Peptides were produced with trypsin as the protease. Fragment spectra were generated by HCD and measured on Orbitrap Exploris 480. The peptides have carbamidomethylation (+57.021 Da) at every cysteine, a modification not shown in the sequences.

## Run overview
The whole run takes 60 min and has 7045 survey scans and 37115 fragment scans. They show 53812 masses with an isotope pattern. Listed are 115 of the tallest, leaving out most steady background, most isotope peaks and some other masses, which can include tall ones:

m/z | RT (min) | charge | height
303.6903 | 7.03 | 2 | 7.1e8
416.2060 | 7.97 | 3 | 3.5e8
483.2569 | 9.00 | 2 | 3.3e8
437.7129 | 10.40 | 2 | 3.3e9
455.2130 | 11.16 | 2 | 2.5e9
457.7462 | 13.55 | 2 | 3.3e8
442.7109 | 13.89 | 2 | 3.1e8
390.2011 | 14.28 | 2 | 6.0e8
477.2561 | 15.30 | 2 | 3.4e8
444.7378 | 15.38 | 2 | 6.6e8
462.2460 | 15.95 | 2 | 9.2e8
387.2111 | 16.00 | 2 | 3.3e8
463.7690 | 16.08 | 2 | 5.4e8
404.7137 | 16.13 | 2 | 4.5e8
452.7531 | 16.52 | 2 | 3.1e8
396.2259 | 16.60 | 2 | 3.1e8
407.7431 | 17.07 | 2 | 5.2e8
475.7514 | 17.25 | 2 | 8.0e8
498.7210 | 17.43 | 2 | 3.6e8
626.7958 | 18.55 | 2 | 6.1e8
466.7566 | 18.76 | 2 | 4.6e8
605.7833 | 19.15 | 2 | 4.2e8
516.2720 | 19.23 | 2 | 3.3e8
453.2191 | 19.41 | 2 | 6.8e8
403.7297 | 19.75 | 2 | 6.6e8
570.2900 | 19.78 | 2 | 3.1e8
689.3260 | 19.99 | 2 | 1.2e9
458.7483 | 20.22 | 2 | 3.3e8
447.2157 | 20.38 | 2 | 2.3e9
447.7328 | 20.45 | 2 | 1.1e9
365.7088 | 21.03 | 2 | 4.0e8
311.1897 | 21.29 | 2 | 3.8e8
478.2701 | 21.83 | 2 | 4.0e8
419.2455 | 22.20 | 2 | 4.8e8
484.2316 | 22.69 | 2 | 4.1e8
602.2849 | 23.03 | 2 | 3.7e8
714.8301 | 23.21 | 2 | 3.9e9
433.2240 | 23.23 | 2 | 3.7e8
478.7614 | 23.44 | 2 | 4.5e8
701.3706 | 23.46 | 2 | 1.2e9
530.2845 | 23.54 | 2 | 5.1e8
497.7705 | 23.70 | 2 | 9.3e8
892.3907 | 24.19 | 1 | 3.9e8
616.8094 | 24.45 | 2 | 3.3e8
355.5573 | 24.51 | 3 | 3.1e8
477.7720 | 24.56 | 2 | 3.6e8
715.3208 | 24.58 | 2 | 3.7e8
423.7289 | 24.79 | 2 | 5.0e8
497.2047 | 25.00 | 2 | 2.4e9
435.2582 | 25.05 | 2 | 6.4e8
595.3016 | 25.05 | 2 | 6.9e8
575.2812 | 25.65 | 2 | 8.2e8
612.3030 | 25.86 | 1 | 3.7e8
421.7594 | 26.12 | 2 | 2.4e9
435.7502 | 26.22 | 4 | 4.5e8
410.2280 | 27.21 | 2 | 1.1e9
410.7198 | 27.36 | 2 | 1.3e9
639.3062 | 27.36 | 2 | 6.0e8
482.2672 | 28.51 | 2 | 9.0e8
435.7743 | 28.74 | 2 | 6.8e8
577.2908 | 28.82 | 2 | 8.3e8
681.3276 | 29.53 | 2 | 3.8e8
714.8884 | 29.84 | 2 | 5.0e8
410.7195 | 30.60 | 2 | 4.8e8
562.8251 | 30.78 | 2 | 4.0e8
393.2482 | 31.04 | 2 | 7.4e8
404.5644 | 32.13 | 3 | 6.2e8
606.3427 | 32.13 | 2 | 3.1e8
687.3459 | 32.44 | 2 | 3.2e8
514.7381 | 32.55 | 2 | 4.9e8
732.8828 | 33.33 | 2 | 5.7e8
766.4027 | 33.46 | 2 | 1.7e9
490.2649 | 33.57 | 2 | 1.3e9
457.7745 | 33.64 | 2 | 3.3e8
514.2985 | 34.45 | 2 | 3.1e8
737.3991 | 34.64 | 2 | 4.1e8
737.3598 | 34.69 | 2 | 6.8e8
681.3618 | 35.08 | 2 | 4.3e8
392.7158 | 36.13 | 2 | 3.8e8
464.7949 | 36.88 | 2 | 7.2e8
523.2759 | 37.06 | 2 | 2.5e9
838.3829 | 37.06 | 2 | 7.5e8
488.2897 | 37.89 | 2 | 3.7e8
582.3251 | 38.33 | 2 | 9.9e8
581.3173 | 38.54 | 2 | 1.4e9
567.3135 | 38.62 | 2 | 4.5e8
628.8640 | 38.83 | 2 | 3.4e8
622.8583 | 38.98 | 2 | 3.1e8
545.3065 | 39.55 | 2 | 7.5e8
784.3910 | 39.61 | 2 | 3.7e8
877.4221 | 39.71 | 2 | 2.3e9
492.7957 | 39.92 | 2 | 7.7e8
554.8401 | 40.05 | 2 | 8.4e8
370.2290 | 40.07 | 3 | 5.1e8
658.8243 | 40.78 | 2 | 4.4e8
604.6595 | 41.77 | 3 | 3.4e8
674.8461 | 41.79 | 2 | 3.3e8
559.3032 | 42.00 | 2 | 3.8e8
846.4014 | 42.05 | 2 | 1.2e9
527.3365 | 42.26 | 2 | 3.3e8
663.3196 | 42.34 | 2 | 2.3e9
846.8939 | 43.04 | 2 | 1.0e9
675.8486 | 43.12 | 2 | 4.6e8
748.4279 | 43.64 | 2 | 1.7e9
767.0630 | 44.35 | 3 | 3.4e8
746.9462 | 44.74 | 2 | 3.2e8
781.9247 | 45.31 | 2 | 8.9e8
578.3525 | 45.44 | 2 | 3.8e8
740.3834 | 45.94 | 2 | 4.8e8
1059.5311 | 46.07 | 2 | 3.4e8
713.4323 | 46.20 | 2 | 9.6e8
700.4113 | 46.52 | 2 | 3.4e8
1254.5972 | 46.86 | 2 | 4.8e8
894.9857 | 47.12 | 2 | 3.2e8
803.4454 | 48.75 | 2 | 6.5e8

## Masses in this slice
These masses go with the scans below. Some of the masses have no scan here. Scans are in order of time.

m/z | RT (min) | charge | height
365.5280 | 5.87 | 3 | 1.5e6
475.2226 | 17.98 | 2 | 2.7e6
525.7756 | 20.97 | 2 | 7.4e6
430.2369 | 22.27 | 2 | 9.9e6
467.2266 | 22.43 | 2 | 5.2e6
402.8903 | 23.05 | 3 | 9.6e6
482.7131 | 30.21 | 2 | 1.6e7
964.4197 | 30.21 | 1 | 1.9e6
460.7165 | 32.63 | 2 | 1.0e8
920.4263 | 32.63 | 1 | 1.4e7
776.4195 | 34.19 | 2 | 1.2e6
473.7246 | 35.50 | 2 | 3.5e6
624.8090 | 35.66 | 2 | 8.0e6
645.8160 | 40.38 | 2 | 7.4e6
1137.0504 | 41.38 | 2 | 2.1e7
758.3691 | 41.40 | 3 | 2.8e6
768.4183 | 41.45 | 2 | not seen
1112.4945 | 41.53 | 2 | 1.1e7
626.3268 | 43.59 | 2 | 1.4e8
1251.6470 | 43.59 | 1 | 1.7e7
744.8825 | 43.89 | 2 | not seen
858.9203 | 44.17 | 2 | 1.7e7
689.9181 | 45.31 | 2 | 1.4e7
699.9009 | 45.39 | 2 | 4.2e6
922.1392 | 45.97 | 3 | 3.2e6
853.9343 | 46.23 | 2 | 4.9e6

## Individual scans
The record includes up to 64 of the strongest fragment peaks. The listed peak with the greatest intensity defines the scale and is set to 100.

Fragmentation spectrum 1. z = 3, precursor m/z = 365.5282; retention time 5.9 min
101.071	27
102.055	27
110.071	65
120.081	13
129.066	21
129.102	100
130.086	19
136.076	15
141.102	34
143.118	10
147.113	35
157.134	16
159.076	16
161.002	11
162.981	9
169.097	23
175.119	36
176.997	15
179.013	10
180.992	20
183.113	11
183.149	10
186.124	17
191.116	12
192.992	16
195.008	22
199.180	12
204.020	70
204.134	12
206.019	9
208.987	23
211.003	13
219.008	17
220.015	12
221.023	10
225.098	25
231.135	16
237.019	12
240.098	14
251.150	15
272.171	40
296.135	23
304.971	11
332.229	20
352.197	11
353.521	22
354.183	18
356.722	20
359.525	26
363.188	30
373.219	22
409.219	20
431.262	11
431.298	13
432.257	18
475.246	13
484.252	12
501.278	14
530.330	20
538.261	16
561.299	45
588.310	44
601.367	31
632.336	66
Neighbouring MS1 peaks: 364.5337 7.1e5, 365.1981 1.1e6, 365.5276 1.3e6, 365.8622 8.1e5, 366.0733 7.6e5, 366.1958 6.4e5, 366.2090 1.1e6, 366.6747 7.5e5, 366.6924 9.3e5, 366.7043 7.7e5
Peptide: QQLHSQTPR
Chance of being right: 0.99
Explained peaks: 101.07: a1, 110.07: Imm-H, 175.12: y1, 240.10: b2-NH3, 272.17: y2, 352.20: b3-H2O, 354.18: y6-H2O²⁺, 359.53: precursor-H2O³⁺, 363.19: y6²⁺, 373.22: y3, 475.25: y8-NH3²⁺, 484.25: y4-NH3, 501.28: y4, 588.31: y5

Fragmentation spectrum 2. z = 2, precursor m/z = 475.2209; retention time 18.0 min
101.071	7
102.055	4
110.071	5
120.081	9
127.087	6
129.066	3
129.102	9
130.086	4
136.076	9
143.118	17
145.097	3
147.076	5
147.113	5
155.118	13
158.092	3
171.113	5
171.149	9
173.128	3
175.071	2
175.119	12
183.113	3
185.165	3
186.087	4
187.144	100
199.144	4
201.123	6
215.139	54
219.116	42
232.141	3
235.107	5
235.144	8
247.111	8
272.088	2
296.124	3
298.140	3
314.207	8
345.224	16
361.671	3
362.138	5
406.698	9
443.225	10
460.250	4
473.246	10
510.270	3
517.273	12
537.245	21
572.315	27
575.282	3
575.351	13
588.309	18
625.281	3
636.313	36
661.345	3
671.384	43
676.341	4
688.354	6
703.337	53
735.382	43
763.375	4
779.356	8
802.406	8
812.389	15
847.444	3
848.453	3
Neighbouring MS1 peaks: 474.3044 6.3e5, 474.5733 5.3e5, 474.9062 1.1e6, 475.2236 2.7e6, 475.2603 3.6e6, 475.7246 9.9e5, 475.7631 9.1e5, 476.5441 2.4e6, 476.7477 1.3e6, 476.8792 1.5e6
Peptide: M[Oxidation]VDAGDLGR
Chance of being right: 0.90
Explained peaks: 158.09: y1-NH3, 175.12: y1, 183.11: b2-CH4SO, 219.12: a2, 232.14: y2, 247.11: b2, 298.14: b3-CH4SO, 345.22: y3, 362.14: b3, 443.23: y4-NH3, 460.25: y4, 517.27: y5, 588.31: y6, 703.34: y7, 802.41: y8

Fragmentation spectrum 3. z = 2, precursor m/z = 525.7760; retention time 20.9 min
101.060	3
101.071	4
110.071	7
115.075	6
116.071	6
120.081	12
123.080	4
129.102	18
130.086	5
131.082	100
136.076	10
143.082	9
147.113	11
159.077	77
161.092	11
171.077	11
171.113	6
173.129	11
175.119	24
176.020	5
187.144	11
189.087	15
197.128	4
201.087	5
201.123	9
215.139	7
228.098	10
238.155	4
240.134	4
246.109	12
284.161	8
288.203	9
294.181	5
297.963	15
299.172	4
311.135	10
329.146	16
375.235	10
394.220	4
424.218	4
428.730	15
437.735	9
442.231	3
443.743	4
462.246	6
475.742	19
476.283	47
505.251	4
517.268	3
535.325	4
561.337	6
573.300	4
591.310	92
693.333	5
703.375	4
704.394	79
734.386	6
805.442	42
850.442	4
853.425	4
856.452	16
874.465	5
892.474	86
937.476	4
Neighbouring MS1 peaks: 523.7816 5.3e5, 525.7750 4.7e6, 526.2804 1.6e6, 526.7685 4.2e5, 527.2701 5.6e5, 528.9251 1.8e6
Peptide: SASTLDTSIR
Chance of being right: 0.99
Explained peaks: 131.08: a2, 159.08: b2, 161.09: ST-CO internal, 171.08: ST-H2O internal, 173.13: SI-CO internal, 175.12: y1, 187.14: TL-CO internal, 189.09: ST internal, 197.13: TL-H2O internal, 201.12: SI internal, 215.14: TL internal, 228.10: b3-H2O, 246.11: b3, 288.20: y2, 329.15: b4-H2O, 375.24: y3, 394.22: y7-H2O²⁺, 437.74: y8-H2O²⁺, 442.23: b5-H2O, 476.28: y4, 517.27: precursor-NH3²⁺, 573.30: y5-H2O, 591.31: y5, 704.39: y6, 805.44: y7, 874.47: y8-H2O, 892.47: y8

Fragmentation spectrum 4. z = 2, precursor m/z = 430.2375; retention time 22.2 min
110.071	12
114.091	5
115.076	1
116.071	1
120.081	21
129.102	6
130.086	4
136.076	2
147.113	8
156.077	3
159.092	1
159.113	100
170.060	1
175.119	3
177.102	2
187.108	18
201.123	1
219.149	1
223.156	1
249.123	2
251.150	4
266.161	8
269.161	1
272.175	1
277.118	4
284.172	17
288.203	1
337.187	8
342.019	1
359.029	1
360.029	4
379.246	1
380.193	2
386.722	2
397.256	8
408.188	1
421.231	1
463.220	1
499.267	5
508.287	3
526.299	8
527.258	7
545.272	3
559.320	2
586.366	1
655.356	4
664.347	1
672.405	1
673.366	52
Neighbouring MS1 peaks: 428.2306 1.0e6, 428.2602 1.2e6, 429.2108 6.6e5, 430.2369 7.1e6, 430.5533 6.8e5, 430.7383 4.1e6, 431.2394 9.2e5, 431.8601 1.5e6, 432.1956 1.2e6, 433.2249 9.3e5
Peptide: SVFEIHK
Chance of being right: 0.99
Explained peaks: 110.07: Imm-H, 120.08: Imm-F, 129.10: y1-H2O, 130.09: y1-NH3, 147.11: y1, 159.11: a2, 187.11: b2, 223.16: IH-CO internal, 249.12: FE-CO internal, 251.15: IH internal, 266.16: y2-H2O, 277.12: FE internal, 284.17: y2, 337.19: y5²⁺, 379.25: y3-H2O, 380.19: EIH internal, 386.72: y6²⁺, 397.26: y3, 421.23: precursor-H2O²⁺, 463.22: b4, 508.29: y4-H2O, 526.30: y4, 527.26: FEIH internal, 655.36: y5-H2O, 673.37: y5

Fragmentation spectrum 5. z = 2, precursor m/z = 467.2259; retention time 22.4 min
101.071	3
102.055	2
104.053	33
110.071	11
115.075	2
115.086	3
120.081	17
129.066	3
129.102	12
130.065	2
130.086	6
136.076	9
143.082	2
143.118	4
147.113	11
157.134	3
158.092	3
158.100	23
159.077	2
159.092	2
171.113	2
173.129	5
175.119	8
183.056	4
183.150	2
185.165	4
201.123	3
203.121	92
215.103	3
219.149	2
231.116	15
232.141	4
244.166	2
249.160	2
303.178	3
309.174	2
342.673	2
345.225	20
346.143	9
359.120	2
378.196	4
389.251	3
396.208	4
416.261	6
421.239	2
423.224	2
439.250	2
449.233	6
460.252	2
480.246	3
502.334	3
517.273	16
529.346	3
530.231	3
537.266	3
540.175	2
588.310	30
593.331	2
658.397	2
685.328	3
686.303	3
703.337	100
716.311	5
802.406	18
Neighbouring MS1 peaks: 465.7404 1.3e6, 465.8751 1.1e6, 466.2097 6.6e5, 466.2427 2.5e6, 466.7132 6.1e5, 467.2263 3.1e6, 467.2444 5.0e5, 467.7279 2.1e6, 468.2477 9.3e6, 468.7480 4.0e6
Compared with scan 2, the neutral mass is about 15.99 Da lighter. Shared peaks include that scan's y1, y2, y3, y4, y5, y6, y7 and y8. Shifted by that mass: scan 2's b2 to 231.12, b3 to 346.14.
Peptide: MVDAGDLGR
Chance of being right: 0.99
Explained peaks: 101.07: AG-CO internal, 104.05: Imm-M, 129.07: AG internal, 143.12: LG-CO internal, 158.09: y1-NH3, 171.11: LG internal, 175.12: y1, 203.12: a2, 215.10: VD internal, 231.12: b2, 232.14: y2, 345.23: y3, 346.14: b3, 359.12: DAGD internal, 460.25: y4, 517.27: y5, 588.31: y6, 685.33: y7-H2O, 703.34: y7, 802.41: y8

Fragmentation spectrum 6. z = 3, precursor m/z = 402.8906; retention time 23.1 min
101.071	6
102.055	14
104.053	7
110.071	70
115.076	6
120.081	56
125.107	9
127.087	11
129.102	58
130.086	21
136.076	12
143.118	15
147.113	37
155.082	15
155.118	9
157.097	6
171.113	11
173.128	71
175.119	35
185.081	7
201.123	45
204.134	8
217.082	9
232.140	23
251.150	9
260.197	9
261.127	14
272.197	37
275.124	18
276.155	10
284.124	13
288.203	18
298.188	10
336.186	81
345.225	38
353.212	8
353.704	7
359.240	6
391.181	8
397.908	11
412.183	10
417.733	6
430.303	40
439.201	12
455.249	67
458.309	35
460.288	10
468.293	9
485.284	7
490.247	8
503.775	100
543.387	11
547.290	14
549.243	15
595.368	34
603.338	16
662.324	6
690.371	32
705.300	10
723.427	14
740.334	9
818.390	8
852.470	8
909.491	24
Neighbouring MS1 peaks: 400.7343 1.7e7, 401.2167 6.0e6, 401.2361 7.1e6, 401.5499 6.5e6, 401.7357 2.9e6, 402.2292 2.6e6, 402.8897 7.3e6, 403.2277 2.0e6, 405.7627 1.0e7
Peptide: LSPGEQHLIGR
Chance of being right: 0.99
Explained peaks: 101.07: Imm-Q, 102.06: Imm-E, 110.07: Imm-H, 127.09: PG-CO internal, 143.12: IG-CO internal, 155.08: PG internal, 171.11: IG internal, 173.13: a2, 175.12: y1, 201.12: b2, 232.14: y2, 251.15: HL internal, 284.12: PGE internal, 298.19: y5²⁺, 336.19: y9³⁺, 345.23: y3, 353.70: y6-NH3²⁺, 412.18: PGEQ internal, 417.73: y7-H2O²⁺, 455.25: y8²⁺, 458.31: y4, 503.78: y9²⁺, 547.29: y10²⁺, 549.24: PGEQH internal, 595.37: y5, 662.32: PGEQHL internal, 723.43: y6, 852.47: y7, 909.49: y8

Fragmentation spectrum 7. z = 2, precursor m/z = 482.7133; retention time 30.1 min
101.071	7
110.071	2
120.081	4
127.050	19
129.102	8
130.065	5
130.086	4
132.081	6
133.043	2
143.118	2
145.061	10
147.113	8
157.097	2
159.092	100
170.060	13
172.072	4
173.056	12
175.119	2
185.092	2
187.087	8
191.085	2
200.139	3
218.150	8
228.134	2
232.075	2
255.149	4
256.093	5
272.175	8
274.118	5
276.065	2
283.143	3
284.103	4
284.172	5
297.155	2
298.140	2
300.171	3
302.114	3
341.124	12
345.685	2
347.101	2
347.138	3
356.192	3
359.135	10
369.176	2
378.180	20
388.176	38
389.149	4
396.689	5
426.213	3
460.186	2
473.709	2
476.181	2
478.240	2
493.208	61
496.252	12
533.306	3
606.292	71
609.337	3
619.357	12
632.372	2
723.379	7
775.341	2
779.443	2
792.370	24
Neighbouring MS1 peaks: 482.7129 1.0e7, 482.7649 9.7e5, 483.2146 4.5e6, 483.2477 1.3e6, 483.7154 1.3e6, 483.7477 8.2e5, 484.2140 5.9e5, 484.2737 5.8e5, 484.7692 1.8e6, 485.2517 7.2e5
Peptide: GDWLDCAK
Chance of being right: 0.99
Explained peaks: 129.10: y1-H2O, 130.09: y1-NH3, 133.04: Imm-C(cam), 145.06: a2, 147.11: y1, 159.09: Imm-W, 173.06: b2, 200.14: y2-H2O, 218.15: y2, 232.08: CA internal, 272.18: WL-CO internal, 274.12: DW-CO internal, 276.07: DC internal, 300.17: WL internal, 302.11: DW internal, 341.12: b3-H2O, 347.10: DCA internal, 359.14: b3, 378.18: y3, 388.18: y6-NH3²⁺, 389.15: LDC internal, 396.69: y6²⁺, 460.19: LDCA internal, 473.71: precursor-H2O²⁺, 476.18: y4-NH3, 493.21: y4, 606.29: y5, 775.34: y6-NH3, 792.37: y6

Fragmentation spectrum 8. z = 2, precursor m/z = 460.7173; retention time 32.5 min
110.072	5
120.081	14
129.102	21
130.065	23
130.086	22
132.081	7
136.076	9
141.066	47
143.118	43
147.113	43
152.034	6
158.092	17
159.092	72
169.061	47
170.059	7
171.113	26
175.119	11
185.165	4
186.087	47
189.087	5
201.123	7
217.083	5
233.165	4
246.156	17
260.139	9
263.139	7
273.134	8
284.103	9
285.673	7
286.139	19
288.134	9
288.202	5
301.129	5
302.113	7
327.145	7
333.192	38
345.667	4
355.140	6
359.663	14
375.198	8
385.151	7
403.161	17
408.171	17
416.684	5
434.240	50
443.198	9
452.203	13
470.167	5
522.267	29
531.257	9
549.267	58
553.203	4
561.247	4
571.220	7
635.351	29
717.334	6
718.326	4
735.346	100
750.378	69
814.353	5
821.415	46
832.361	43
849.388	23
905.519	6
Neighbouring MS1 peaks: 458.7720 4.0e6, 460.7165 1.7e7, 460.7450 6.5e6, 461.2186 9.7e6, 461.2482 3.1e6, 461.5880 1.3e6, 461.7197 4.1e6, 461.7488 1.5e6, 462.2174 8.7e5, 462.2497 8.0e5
Peptide: ANWDTWK
Chance of being right: 0.99
Explained peaks: 129.10: y1-H2O, 130.09: y1-NH3, 147.11: y1, 158.09: a2, 159.09: Imm-W, 169.06: b2-NH3, 186.09: b2, 189.09: DT-CO internal, 217.08: DT internal, 260.14: TW-CO internal, 273.13: NW-CO internal, 288.13: TW internal, 301.13: NW internal, 302.11: WD internal, 333.19: y2, 355.14: b3-NH3, 359.66: y5-NH3²⁺, 385.15: WDT-H2O internal, 403.16: WDT internal, 416.68: y6-NH3²⁺, 434.24: y3, 452.20: precursor-NH3²⁺, 470.17: b4-NH3, 531.26: y4-H2O, 549.27: y4, 571.22: b5-NH3, 717.33: y5-H2O, 718.33: y5-NH3, 735.35: y5, 832.36: y6-NH3, 849.39: y6
Likely interfering peptide: VADLFEAR (2+, m/z 460.75): 171.11: b2, 175.12: y1, 246.16: y2, 286.14: b3, 375.20: y3, 522.27: y4, 635.35: y5, 750.38: y6, 821.42: y7

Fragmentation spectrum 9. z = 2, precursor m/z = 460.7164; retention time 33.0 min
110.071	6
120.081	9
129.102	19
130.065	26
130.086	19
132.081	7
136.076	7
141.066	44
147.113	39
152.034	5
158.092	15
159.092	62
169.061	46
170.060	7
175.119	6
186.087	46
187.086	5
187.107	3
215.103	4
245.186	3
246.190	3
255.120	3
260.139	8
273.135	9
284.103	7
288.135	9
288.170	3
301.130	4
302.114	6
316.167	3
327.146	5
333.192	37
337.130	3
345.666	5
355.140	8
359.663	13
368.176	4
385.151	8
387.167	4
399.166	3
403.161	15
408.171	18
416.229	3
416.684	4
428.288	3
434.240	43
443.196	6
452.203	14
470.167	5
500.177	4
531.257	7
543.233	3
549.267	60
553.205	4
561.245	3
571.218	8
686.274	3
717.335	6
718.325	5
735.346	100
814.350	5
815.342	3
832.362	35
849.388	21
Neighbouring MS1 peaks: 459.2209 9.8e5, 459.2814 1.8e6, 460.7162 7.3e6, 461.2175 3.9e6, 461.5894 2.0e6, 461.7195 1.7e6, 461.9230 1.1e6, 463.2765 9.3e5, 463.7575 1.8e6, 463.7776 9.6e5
Same precursor as scan 8. Shared peaks include scan 8's b2, y1, y2, y3, y4, y5 and y6.
Peptide: ANWDTWK
Chance of being right: 0.99
Explained peaks: 129.10: y1-H2O, 130.09: y1-NH3, 147.11: y1, 158.09: a2, 159.09: Imm-W, 169.06: b2-NH3, 186.09: b2, 260.14: TW-CO internal, 273.14: NW-CO internal, 288.14: TW internal, 301.13: NW internal, 302.11: WD internal, 316.17: y2-NH3, 333.19: y2, 355.14: b3-NH3, 359.66: y5-NH3²⁺, 368.18: y5²⁺, 385.15: WDT-H2O internal, 403.16: WDT internal, 416.23: y3-H2O, 416.68: y6-NH3²⁺, 434.24: y3, 452.20: precursor-NH3²⁺, 470.17: b4-NH3, 531.26: y4-H2O, 549.27: y4, 571.22: b5-NH3, 717.34: y5-H2O, 718.33: y5-NH3, 735.35: y5, 832.36: y6-NH3, 849.39: y6

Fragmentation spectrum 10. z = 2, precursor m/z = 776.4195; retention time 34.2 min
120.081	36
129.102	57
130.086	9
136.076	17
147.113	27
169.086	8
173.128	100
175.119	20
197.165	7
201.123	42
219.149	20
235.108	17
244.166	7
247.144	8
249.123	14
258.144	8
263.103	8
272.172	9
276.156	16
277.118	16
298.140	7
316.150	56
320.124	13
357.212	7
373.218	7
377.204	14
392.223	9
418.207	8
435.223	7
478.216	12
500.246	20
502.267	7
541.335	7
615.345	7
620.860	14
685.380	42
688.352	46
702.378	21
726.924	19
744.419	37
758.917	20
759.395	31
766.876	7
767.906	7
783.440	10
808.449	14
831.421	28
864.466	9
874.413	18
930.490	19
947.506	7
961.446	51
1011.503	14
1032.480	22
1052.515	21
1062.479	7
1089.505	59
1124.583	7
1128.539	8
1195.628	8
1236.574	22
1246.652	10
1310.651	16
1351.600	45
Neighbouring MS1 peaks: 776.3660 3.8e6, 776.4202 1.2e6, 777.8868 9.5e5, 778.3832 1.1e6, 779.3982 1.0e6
Peptide: KIDAIM[Oxidation]SSLSITEK
Chance of being right: 0.90
Explained peaks: 129.10: y1-H2O, 130.09: y1-NH3, 147.11: y1, 258.14: y2-H2O, 276.16: y2, 357.21: b3, 377.20: y3, 541.34: b5, 744.42: precursor-CH4SO²⁺, 767.91: precursor-NH3²⁺, 864.47: y8, 947.51: y9-CH4SO, 1011.50: y9, 1124.58: y10, 1195.63: y11, 1246.65: y12-CH4SO, 1310.65: y12

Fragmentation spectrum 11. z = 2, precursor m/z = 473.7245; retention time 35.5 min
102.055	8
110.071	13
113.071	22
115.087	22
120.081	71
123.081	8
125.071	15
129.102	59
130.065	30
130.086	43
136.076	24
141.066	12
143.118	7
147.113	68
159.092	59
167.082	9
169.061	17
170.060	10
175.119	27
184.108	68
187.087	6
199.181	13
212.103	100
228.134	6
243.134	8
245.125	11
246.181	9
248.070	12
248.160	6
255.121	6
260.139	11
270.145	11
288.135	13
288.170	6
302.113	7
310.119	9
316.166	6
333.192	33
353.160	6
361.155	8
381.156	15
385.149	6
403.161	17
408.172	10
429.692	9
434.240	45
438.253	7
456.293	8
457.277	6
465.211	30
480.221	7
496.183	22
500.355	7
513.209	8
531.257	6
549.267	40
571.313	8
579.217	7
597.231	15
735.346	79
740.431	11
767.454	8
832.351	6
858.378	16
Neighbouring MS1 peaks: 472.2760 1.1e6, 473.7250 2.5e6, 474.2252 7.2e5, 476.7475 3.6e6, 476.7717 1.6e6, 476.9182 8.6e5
Against scan 8, this peptide measures about 26.01 Da heavier. Shared peaks include that scan's y1, y2, y3, y4 and y5. Moved by the same mass: scan 8's b2 to 212.10.
Peptide: [Delta:H(2)C(2)]-ANWDTWK
Chance of being right: 0.70
Next best: something unlisted (0.30)
Explained peaks: 129.10: y1-H2O, 130.09: y1-NH3, 147.11: y1, 159.09: Imm-W, 184.11: a2, 212.10: b2, 260.14: TW-CO internal, 288.14: TW internal, 302.11: WD internal, 316.17: y2-NH3, 333.19: y2, 381.16: b3-NH3, 385.15: WDT-H2O internal, 403.16: WDT internal, 434.24: y3, 465.21: precursor-NH3²⁺, 496.18: b4-NH3, 513.21: b4, 531.26: y4-H2O, 549.27: y4, 597.23: b5-NH3, 735.35: y5

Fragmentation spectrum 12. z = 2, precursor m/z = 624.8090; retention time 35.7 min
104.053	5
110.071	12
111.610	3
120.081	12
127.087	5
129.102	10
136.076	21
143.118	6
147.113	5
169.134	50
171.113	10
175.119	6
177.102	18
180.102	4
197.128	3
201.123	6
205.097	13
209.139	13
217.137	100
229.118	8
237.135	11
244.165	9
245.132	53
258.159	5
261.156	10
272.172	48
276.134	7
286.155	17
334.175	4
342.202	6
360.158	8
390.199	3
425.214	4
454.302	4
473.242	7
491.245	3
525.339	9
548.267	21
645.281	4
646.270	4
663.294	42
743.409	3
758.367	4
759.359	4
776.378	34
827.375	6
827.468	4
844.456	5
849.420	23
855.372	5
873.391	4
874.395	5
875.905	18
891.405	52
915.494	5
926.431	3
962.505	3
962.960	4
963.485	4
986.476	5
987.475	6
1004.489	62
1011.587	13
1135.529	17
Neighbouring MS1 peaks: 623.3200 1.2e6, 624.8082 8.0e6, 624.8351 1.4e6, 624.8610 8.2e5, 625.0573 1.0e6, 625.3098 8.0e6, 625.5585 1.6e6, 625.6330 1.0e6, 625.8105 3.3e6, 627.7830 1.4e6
Peptide: IMIDLDGTENK
Chance of being right: 0.99
Explained peaks: 104.05: Imm-M, 129.10: y1-H2O, 147.11: y1, 201.12: ID-CO internal, 217.14: a2, 229.12: ID internal, 245.13: b2, 261.16: y2, 342.20: IDL internal, 360.16: MID internal, 390.20: y3, 473.24: b4, 491.25: y4, 548.27: y5, 645.28: y6-H2O, 646.27: y6-NH3, 663.29: y6, 776.38: y7, 873.39: y8-H2O, 874.40: y8-H2O M+1, 891.41: y8, 986.48: y9-H2O, 987.48: y9-H2O M+1, 1004.49: y9, 1135.53: y10

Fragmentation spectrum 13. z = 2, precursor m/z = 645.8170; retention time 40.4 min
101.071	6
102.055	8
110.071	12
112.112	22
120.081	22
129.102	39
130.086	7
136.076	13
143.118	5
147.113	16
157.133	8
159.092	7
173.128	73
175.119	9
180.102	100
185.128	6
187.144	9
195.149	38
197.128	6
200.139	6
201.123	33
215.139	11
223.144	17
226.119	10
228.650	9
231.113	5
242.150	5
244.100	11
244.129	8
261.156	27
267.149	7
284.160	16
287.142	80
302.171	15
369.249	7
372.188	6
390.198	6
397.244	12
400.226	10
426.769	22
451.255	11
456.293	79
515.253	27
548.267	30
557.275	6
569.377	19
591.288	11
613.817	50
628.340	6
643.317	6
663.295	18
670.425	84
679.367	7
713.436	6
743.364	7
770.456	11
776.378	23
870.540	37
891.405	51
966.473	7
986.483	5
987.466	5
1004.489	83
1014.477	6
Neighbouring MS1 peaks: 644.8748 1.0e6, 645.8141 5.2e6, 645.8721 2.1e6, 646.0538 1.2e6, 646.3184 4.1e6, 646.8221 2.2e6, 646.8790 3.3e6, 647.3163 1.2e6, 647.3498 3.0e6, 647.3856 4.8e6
Against scan 12, this peptide measures about 42.02 Da heavier. The peaks in common include that scan's y1, y2, y3, y5, y6, y7, y8 and y9. Shifted by that mass: that scan's b2 to 287.14, b4 to 515.25.
Peptide: [Delta:H(2)C(2)]-IM[Oxidation]IDLDGTENK
Chance of being right: 0.85
Next best: something unlisted (0.15)
Explained peaks: 102.06: Imm-E, 112.11: a1, 129.10: y1-H2O, 130.09: y1-NH3, 147.11: y1, 223.14: b2-CH4SO, 244.13: y2-NH3, 261.16: y2, 287.14: b2, 372.19: y3-H2O, 390.20: y3, 400.23: b3, 451.26: b4-CH4SO, 515.25: b4, 548.27: y5, 613.82: precursor-CH4SO²⁺, 628.34: b5, 663.30: y6, 679.37: b6-CH4SO, 743.36: b6, 776.38: y7, 891.41: y8, 966.47: b9-CH4SO, 986.48: y9-H2O, 987.47: y9-NH3, 1004.49: y9

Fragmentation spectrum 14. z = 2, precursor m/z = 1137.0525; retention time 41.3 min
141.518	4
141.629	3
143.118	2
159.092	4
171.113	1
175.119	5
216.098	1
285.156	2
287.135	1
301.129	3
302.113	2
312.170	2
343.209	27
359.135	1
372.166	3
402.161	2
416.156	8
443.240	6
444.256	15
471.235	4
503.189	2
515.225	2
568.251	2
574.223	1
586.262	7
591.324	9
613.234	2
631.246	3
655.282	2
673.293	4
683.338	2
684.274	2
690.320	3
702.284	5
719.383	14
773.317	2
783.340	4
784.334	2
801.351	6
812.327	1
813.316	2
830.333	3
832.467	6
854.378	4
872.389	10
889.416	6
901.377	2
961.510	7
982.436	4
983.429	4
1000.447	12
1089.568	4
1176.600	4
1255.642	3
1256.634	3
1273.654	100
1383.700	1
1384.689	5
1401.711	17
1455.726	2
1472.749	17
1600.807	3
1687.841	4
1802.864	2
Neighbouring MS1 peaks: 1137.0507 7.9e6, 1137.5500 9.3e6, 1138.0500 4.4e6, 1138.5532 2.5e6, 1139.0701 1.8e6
Peptide: AVGGWDSQAQPSQEIQFTPAR
Chance of being right: 0.99
Explained peaks: 143.12: a2, 159.09: Imm-W, 171.11: b2, 175.12: y1, 216.10: SQ internal, 285.16: b4, 287.14: SQA internal, 301.13: GGW internal, 302.11: WD internal, 343.21: y3, 359.14: GWD internal, 402.16: DSQA internal, 416.16: GGWD internal, 443.24: a5, 444.26: y4, 471.24: b5, 568.25: b6-H2O, 586.26: b6, 591.32: y5, 655.28: b7-H2O, 673.29: b7, 683.34: PSQEIQ internal, 719.38: y6, 783.34: b8-H2O, 801.35: b8, 832.47: y7, 854.38: b9-H2O, 872.39: b9, 961.51: y8, 982.44: b10-H2O, 983.43: b10-NH3, 1000.45: b10, 1089.57: y9, 1176.60: y10, 1255.64: y11-H2O, 1256.63: y11-NH3, 1273.65: y11, 1383.70: y12-H2O, 1384.69: y12-NH3, 1401.71: y12, 1455.73: y13-NH3, 1472.75: y13, 1600.81: y14, 1687.84: y15, 1802.86: y16

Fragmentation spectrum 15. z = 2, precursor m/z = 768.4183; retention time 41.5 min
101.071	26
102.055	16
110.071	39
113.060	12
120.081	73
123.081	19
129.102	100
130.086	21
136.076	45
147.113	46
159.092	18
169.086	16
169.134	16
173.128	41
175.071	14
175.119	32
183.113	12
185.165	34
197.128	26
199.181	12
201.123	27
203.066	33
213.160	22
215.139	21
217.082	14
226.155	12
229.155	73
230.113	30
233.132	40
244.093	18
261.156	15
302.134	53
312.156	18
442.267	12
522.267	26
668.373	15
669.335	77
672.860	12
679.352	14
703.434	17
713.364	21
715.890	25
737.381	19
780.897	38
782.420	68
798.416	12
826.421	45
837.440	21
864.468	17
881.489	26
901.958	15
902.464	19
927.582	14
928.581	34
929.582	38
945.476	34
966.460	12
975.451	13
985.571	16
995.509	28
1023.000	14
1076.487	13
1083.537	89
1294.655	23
Compared with scan 10, this peptide measures about 16.00 Da lighter. Shared peaks include scan 10's y1 and y8. Shifted by that mass: scan 10's y9 to 995.51, y12 to 1294.66.
Peptide: KIDAIMSSLSITEK
Chance of being right: 0.90
Explained peaks: 102.06: Imm-E, 129.10: y1-H2O, 130.09: y1-NH3, 147.11: y1, 864.47: y8, 995.51: y9, 1294.66: y12

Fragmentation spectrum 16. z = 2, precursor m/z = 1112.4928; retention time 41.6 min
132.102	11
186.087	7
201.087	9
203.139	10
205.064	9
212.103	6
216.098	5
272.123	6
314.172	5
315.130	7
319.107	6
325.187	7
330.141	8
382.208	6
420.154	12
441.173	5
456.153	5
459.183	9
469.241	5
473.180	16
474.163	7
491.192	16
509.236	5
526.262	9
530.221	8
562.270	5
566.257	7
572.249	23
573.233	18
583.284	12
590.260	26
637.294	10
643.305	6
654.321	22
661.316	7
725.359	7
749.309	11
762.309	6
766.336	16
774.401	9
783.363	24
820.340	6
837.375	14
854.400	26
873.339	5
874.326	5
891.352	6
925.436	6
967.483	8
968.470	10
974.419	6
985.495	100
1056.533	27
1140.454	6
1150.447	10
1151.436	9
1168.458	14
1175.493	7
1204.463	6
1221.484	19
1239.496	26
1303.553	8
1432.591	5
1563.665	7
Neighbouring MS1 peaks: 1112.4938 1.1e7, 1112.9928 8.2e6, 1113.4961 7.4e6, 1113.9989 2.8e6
Peptide: GM[Oxidation]NTAVGDEGGYAPNLGSNAEAL
Chance of being right: 0.99
Explained peaks: 132.10: y1, 186.09: NA internal, 201.09: AE internal, 203.14: y2, 205.06: b2, 212.10: PN internal, 216.10: NT internal, 272.12: VGD internal, 314.17: y3-H2O, 315.13: NAE internal, 319.11: b3, 325.19: PNL internal, 330.14: GSNA internal, 382.21: PNLG internal, 420.15: b4, 469.24: PNLGS internal, 473.18: b5-H2O, 474.16: b5-NH3, 491.19: b5, 526.26: b6-CH4SO, 572.25: b6-H2O, 573.23: b6-NH3, 583.28: b7-CH4SO, 590.26: b6, 643.31: y7-H2O, 661.32: y7, 762.31: b8, 774.40: y8, 873.34: b9-H2O, 874.33: b9-NH3, 891.35: b9, 967.48: y10-H2O, 968.47: y10-NH3, 985.50: y10, 1056.53: y11, 1150.45: b12-H2O, 1151.44: b12-NH3, 1168.46: b12, 1175.49: b13-CH4SO, 1221.48: b13-H2O, 1239.50: b13, 1432.59: b15-H2O, 1563.67: b16

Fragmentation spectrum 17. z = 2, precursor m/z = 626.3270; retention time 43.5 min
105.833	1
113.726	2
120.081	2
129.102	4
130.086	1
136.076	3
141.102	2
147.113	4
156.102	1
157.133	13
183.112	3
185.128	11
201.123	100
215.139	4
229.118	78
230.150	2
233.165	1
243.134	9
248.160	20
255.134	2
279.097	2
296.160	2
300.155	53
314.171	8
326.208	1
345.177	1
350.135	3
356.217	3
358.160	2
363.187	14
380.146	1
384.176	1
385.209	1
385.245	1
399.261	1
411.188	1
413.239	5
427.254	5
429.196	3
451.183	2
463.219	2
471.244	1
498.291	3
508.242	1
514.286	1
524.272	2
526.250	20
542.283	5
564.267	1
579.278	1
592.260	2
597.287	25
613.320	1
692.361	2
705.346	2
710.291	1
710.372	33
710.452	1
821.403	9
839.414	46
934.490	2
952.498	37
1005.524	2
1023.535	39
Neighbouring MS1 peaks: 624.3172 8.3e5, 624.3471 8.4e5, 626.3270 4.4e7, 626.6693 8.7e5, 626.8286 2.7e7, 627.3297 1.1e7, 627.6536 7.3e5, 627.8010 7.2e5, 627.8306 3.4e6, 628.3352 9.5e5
Peptide: DLALELAYDTK
Chance of being right: 0.99
Explained peaks: 129.10: y1-H2O, 130.09: y1-NH3, 136.08: Imm-Y, 147.11: y1, 157.13: LA-CO internal, 185.13: LA internal, 201.12: a2, 215.14: LE-CO internal, 229.12: b2, 230.15: y2-H2O, 243.13: LE internal, 248.16: y2, 279.10: YD internal, 296.16: ALE-H2O internal, 300.16: b3, 314.17: ALE internal, 345.18: y3-H2O, 350.14: AYD internal, 356.22: LEL internal, 363.19: y3, 380.15: YDT internal, 385.25: a4, 413.24: b4, 427.25: LALE internal, 451.18: AYDT internal, 463.22: LAYD internal, 508.24: y4-H2O, 514.29: a5, 524.27: b5-H2O, 526.25: y4, 542.28: b5, 579.28: y5-H2O, 597.29: y5, 692.36: y6-H2O, 710.37: y6, 821.40: y7-H2O, 839.41: y7, 934.49: y8-H2O, 952.50: y8, 1005.52: y9-H2O, 1023.54: y9

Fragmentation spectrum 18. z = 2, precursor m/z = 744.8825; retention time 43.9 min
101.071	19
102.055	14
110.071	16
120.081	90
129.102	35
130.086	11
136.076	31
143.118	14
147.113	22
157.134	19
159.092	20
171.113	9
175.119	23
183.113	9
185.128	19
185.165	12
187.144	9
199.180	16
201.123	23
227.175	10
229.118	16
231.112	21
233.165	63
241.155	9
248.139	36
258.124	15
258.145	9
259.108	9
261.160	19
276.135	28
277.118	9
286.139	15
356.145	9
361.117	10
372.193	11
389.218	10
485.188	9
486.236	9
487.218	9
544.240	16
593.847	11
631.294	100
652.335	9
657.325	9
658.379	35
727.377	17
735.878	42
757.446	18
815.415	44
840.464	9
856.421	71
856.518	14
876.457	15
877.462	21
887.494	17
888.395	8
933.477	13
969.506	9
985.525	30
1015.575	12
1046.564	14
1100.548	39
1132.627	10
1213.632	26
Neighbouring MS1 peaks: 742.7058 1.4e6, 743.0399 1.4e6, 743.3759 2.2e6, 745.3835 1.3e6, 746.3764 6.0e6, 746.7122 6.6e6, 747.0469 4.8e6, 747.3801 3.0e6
Peptide: QFIDGLALPEEEK
Chance of being right: 0.99
Explained peaks: 101.07: a1, 102.06: Imm-E, 120.08: Imm-F, 129.10: y1-H2O, 130.09: y1-NH3, 143.12: GL-CO internal, 147.11: y1, 157.13: LA-CO internal, 171.11: GL internal, 185.13: LA internal, 201.12: ID-CO internal, 229.12: ID internal, 233.17: FI-CO internal, 248.14: a2, 258.12: b2-H2O, 258.15: y2-H2O, 259.11: b2-NH3, 261.16: FI internal, 276.14: b2, 286.14: IDG internal, 356.15: PEE internal, 372.19: b3-NH3, 389.22: b3, 485.19: PEEE internal, 486.24: b4-H2O, 487.22: b4-NH3, 544.24: b5-NH3, 631.29: y5, 657.33: b6-NH3, 727.38: b7-H2O, 735.88: precursor-H2O²⁺, 815.42: y7, 840.46: b8-H2O, 985.53: y9, 1100.55: y10

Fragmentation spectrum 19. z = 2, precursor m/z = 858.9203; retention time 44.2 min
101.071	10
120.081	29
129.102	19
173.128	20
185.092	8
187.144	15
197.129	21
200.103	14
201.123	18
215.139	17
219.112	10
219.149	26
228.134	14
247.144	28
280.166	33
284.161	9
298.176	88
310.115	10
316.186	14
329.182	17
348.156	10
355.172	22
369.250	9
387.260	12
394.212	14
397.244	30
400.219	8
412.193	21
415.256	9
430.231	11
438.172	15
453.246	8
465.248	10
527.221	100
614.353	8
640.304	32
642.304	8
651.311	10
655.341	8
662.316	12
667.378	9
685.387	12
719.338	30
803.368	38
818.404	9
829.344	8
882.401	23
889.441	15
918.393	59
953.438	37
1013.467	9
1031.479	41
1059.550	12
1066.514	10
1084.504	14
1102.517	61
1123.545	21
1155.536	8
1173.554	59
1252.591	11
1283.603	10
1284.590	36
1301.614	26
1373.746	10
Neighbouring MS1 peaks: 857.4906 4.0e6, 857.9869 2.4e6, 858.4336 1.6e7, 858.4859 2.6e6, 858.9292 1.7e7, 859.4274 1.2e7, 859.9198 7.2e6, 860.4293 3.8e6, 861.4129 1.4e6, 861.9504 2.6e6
Peptide: FVFAEGIAYGPEM[Oxidation]AAK
Chance of being right: 0.99
Explained peaks: 120.08: Imm-F, 129.10: y1-H2O, 201.12: y2-NH3, 219.15: a2, 247.14: b2, 348.16: FAE internal, 394.21: b3, 465.25: b4, 651.31: b6, 655.34: y7-CH4SO, 662.32: y6, 719.34: y7, 818.40: y8-CH4SO, 882.40: y8, 889.44: y9-CH4SO, 953.44: y9, 1059.55: y11-CH4SO, 1066.51: y10, 1123.55: y11, 1252.59: y12

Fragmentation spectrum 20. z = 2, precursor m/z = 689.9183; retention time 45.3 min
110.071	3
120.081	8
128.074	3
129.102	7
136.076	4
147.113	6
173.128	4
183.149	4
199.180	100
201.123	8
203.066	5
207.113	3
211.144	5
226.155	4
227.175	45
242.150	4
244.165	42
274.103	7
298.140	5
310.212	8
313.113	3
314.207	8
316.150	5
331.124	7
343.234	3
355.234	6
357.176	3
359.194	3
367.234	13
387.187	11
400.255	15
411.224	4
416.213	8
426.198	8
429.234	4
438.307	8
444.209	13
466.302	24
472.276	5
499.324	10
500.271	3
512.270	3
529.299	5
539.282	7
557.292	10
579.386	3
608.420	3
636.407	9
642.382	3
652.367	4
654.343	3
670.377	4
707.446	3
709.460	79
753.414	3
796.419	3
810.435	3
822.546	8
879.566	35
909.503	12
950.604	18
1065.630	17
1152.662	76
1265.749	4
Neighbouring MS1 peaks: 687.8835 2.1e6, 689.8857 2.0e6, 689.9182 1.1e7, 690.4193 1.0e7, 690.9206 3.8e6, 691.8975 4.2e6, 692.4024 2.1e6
Peptide: LLSDAGLPIVGVPK
Chance of being right: 0.99
Explained peaks: 129.10: y1-H2O, 147.11: y1, 173.13: LS-CO internal, 183.15: LP-CO internal, 199.18: a2, 201.12: LS internal, 203.07: SD internal, 211.14: LP internal, 226.16: y2-H2O, 227.18: b2, 242.15: AGL internal, 244.17: y2, 274.10: SDA internal, 298.14: LSD-H2O internal, 310.21: PIV internal, 314.21: b3, 316.15: LSD internal, 331.12: SDAG internal, 343.23: y3, 355.23: y7²⁺, 357.18: DAGL internal, 367.23: PIVG internal, 387.19: LSDA internal, 400.26: y4, 411.22: b4-H2O, 429.23: b4, 466.30: PIVGV internal, 472.28: a5, 499.32: y5, 500.27: b5, 529.30: a6, 539.28: b6-H2O, 557.29: b6, 642.38: a7, 652.37: b7-H2O, 670.38: b7, 709.46: y7, 822.55: y8, 879.57: y9, 950.60: y10, 1065.63: y11, 1152.66: y12, 1265.75: y13

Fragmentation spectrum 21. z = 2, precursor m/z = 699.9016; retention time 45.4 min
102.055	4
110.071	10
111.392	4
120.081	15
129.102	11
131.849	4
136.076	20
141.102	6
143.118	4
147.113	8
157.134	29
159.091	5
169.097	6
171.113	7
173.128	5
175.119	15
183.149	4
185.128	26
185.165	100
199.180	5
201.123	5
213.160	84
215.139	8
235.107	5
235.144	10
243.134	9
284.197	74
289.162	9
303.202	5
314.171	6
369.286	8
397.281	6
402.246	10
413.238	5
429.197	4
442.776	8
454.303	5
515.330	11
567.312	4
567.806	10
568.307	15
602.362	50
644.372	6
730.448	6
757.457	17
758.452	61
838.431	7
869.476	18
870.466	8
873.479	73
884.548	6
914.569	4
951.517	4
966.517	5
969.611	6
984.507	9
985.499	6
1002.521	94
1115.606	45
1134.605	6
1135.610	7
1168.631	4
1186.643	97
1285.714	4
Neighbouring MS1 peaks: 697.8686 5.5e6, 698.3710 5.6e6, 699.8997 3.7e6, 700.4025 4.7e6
Peptide: LVALEDGVSLLNR
Chance of being right: 0.99
Explained peaks: 102.06: Imm-E, 143.12: VA-CO internal, 157.13: AL-CO internal, 171.11: VA internal, 173.13: SL-CO internal, 175.12: y1, 185.13: AL internal, 185.17: a2, 201.12: SL internal, 213.16: b2, 215.14: LE-CO internal, 243.13: LE internal, 284.20: b3, 289.16: y2, 314.17: ALE internal, 369.29: a4, 397.28: b4, 402.25: y3, 413.24: VALE internal, 429.20: ALED internal, 515.33: y4, 602.36: y5, 758.45: y7, 873.48: y8, 984.51: y9-H2O, 985.50: y9-NH3, 1002.52: y9, 1115.61: y10, 1168.63: y11-H2O, 1186.64: y11, 1285.71: y12

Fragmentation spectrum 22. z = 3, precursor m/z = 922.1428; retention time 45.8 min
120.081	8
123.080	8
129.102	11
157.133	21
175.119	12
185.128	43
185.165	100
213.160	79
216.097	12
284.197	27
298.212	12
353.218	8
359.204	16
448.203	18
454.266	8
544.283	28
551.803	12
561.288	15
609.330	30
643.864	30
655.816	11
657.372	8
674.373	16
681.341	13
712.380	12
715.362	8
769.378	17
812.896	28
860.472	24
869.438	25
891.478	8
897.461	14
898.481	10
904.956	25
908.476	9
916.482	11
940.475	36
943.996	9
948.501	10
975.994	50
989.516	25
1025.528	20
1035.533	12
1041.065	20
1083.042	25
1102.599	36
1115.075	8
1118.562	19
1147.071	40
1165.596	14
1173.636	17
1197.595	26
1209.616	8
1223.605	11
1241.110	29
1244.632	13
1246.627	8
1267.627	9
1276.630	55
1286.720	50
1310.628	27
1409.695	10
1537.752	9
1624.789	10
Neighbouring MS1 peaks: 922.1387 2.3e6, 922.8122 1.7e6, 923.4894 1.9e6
Peptide: VIASTGADVAAALSGAVGAM[Oxidation]SGPLHGGAPSR
Chance of being right: 0.99
Explained peaks: 157.13: IA-CO internal, 175.12: y1, 185.13: IA internal, 185.17: a2, 213.16: b2, 216.10: SGA internal, 284.20: b3, 353.22: b4-H2O, 359.20: y3, 454.27: b5-H2O, 544.28: y6, 655.82: y14²⁺, 681.34: y7, 715.36: b8, 769.38: y17²⁺, 812.90: y18²⁺, 869.44: y19²⁺, 891.48: y9, 904.96: y20²⁺, 908.48: y21-CH4SO²⁺, 940.48: y21²⁺, 944.00: y22-CH4SO²⁺, 948.50: y10, 975.99: y22²⁺, 1025.53: y23²⁺, 1035.53: y11, 1083.04: y24²⁺, 1115.08: y26-CH4SO²⁺, 1118.56: y25²⁺, 1147.07: y26²⁺, 1165.60: y27-CH4SO²⁺, 1197.60: y27²⁺, 1241.11: y28²⁺, 1244.63: y29-CH4SO²⁺, 1246.63: y14-CH4SO, 1267.63: y29-H2O²⁺, 1276.63: y29²⁺, 1310.63: y14, 1409.70: y15, 1537.75: y17, 1624.79: y18

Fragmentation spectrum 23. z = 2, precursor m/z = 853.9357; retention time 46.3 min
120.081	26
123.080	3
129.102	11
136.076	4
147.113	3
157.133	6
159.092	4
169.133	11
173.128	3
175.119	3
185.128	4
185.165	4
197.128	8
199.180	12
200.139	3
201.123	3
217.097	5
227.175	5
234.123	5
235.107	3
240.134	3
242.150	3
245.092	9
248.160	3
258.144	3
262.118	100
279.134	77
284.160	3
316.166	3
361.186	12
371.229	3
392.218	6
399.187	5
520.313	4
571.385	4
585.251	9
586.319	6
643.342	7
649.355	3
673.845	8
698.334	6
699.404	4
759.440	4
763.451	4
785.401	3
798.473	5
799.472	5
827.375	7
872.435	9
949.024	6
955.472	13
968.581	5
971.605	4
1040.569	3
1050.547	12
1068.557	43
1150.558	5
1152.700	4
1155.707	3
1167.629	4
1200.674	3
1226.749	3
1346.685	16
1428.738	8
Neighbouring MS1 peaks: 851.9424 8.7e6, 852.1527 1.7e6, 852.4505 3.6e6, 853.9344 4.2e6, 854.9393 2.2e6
Peptide: FNVPVSDADIEKLPY
Chance of being right: 0.99
Explained peaks: 120.08: Imm-F, 136.08: Imm-Y, 169.13: VP-CO internal, 197.13: VP internal, 234.12: a2, 240.13: EK-H2O internal, 245.09: b2-NH3, 258.14: EK internal, 262.12: b2, 279.13: y2, 284.16: PVS internal, 361.19: b3, 371.23: IEK internal, 392.22: y3, 399.19: PVSD internal, 520.31: y4, 585.25: PVSDAD internal, 649.36: y5, 673.85: y12²⁺, 1150.56: y10, 1346.69: y12, 1428.74: b13

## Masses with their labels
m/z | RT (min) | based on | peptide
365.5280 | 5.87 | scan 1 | QQLHSQTPR
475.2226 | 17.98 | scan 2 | M[Oxidation]VDAGDLGR
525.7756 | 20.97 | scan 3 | SASTLDTSIR
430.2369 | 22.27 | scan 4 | SVFEIHK
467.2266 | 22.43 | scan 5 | MVDAGDLGR
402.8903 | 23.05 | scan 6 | LSPGEQHLIGR
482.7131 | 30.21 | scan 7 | GDWLDCAK
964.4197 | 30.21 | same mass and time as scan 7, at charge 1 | GDWLDCAK
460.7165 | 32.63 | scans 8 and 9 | ANWDTWK
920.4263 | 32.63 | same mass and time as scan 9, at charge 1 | ANWDTWK
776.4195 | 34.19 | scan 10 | KIDAIM[Oxidation]SSLSITEK
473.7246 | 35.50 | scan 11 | [Delta:H(2)C(2)]-ANWDTWK (uncertain)
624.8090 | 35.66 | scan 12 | IMIDLDGTENK
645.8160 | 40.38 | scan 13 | [Delta:H(2)C(2)]-IM[Oxidation]IDLDGTENK
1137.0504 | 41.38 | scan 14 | AVGGWDSQAQPSQEIQFTPAR
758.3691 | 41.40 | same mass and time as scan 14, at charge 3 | AVGGWDSQAQPSQEIQFTPAR
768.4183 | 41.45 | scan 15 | KIDAIMSSLSITEK
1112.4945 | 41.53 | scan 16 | GM[Oxidation]NTAVGDEGGYAPNLGSNAEAL
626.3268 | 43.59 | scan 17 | DLALELAYDTK
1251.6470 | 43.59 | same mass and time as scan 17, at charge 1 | DLALELAYDTK
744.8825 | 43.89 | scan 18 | QFIDGLALPEEEK
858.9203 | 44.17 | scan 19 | FVFAEGIAYGPEM[Oxidation]AAK
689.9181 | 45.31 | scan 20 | LLSDAGLPIVGVPK
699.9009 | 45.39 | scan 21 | LVALEDGVSLLNR
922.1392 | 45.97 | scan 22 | VIASTGADVAAALSGAVGAM[Oxidation]SGPLHGGAPSR
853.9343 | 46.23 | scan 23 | FNVPVSDADIEKLPY